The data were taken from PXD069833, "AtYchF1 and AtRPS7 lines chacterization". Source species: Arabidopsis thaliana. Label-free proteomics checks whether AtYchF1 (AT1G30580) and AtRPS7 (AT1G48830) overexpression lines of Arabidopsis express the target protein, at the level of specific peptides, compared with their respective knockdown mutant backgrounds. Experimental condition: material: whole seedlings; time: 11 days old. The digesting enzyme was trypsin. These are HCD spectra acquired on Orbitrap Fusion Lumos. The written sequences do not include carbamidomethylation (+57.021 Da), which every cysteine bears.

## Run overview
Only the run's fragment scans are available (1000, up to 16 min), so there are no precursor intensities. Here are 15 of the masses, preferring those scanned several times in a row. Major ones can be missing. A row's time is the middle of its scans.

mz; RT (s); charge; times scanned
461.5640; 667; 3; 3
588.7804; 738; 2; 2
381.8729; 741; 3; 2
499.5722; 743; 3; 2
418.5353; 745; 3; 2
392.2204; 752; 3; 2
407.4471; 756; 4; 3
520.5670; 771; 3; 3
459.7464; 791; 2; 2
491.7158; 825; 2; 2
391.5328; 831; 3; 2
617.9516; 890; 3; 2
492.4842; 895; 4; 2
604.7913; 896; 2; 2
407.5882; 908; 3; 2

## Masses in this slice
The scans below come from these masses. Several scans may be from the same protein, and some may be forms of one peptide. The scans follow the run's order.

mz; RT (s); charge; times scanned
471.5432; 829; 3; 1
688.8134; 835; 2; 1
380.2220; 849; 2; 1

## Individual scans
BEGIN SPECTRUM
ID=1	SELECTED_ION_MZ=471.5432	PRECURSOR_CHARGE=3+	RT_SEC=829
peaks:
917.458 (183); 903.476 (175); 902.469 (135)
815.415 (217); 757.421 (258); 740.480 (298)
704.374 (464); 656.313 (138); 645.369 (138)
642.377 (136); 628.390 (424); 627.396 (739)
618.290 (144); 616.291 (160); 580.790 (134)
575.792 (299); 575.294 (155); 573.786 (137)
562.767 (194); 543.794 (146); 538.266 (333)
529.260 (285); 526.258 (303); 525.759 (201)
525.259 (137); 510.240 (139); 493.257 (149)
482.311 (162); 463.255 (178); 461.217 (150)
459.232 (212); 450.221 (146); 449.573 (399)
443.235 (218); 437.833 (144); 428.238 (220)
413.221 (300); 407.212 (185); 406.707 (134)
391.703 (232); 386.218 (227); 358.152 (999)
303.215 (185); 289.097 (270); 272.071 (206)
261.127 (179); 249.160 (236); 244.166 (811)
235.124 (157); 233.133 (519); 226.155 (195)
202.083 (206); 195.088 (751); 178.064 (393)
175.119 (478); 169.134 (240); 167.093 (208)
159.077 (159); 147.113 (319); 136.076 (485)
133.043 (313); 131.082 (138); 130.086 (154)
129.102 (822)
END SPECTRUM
Rank 1: CQCLM[Oxidation]PHPEPK (90%)
From: Amidophosphoribosyltransferase 2, chloroplastic (ASE2, Q9STG9)
Assigned peaks:
- 147.113: y1
- 244.166: y2
- 704.374: y6
- 562.767: y9^2
- 289.097: b2
- 129.102: y1-H2O
- 130.086: y1-NH3
- 226.155: y2-H2O
- 272.071: b2-NH3
- 133.043: a1

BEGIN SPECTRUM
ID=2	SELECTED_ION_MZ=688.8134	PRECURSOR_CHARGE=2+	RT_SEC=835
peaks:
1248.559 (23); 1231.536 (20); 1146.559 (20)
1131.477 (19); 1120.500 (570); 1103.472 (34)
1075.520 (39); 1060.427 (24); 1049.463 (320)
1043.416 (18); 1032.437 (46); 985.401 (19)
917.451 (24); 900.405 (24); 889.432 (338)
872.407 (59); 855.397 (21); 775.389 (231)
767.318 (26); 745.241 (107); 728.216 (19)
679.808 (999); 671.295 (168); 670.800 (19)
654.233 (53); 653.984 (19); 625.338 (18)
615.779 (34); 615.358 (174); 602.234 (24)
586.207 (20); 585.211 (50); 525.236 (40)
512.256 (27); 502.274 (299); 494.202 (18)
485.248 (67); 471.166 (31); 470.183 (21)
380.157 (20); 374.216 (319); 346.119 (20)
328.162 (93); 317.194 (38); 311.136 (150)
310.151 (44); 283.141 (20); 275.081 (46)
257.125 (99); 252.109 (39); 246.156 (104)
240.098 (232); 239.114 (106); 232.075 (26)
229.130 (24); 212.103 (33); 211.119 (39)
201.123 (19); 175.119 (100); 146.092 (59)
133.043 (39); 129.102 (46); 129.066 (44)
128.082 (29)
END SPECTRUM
Rank 1: QQACNCIQGAAR (99%)
From: Non-specific lipid-transfer protein 1 (LTP1, Q42589)
Assigned peaks:
- 175.119: y1
- 246.156: y2
- 317.194: y3
- 374.216: y4
- 502.274: y5
- 615.358: y6
- 775.389: y7
- 889.432: y8
- 1049.463: y9
- 525.236: y9^2
- 1120.500: y10
- 1248.559: y11
- 257.125: b2
- 328.162: b3
- 602.234: b5
- 1060.427: b9
- 1131.477: b10
- 485.248: y5-NH3
- 872.407: y8-NH3
- 1032.437: y9-NH3
- 1103.472: y10-NH3
- 1231.536: y11-NH3
- 239.114: b2-H2O
- 240.098: b2-NH3
- 310.151: b3-H2O
- 311.136: b3-NH3
- 470.183: b4-H2O
- 471.166: b4-NH3
- 585.211: b5-NH3
- 745.241: b6-NH3
- 985.401: b8-H2O
- 229.130: a2
- 679.808: prec-H2O^2
- 129.066: int GA
- 232.075: int AC
- 275.081: int CN
- 346.119: int ACN
- 133.043: imm C(cam)

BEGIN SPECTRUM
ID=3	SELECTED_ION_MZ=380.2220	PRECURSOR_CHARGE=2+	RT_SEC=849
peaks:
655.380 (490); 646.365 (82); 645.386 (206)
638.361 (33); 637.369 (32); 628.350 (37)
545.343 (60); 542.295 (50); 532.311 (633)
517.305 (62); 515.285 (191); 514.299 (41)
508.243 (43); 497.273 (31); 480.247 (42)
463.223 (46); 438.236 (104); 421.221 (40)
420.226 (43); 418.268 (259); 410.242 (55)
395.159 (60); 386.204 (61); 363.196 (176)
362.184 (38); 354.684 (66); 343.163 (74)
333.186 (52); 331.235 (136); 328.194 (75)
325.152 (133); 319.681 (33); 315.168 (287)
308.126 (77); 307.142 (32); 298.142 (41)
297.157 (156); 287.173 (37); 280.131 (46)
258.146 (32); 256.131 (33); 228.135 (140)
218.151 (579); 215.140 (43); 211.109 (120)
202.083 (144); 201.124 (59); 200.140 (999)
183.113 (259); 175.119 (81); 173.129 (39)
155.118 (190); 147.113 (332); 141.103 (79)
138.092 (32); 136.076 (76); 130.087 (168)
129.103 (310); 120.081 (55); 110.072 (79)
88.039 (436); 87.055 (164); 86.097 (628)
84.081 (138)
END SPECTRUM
Rank 1: NLNSIAK (95%)
From: Non-specific lipid-transfer protein 1 (LTP1, Q42589)
Assigned peaks:
- 147.113: y1
- 218.151: y2
- 331.235: y3
- 418.268: y4
- 532.311: y5
- 228.135: b2
- 542.295: b5
- 129.103: y1-H2O
- 130.087: y1-NH3
- 201.124: y2-NH3
- 514.299: y5-H2O
- 515.285: y5-NH3
- 258.146: y5-NH3^2
- 211.109: b2-NH3
- 325.152: b3-NH3
- 87.055: a1
- 200.140: a2
- 202.083: int NS
- 297.157: int LNS-H2O
- 315.168: int LNS
- 386.204: int NSIA
- 84.081: imm K-NH3
- 86.097: imm L/I

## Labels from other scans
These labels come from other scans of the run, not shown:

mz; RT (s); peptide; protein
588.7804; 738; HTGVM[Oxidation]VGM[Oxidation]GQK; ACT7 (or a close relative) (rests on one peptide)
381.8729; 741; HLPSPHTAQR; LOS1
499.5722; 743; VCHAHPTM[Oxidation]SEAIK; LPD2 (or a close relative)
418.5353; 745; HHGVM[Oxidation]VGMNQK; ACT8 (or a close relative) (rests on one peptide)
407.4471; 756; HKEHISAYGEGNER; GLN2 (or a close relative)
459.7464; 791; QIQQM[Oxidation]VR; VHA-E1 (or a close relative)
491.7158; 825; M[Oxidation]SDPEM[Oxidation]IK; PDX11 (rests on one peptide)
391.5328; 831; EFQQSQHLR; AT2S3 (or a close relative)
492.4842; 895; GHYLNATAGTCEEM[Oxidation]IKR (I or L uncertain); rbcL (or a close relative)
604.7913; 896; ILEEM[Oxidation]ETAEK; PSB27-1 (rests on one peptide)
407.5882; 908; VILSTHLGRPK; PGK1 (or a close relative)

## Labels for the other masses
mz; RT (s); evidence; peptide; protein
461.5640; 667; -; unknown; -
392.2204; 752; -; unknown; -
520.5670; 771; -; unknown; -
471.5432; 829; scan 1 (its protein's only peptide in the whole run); CQCLM[Oxidation]PHPEPK; ASE2 (rests on one peptide)
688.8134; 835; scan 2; QQACNCIQGAAR; LTP1
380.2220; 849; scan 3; NLNSIAK; LTP1
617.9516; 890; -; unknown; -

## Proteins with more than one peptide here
- Scans 2 and 3: 2 peptides of Non-specific lipid-transfer protein 1 (LTP1, Q42589). These scans cover residues 59-65 and 71-82 of its 118 residues.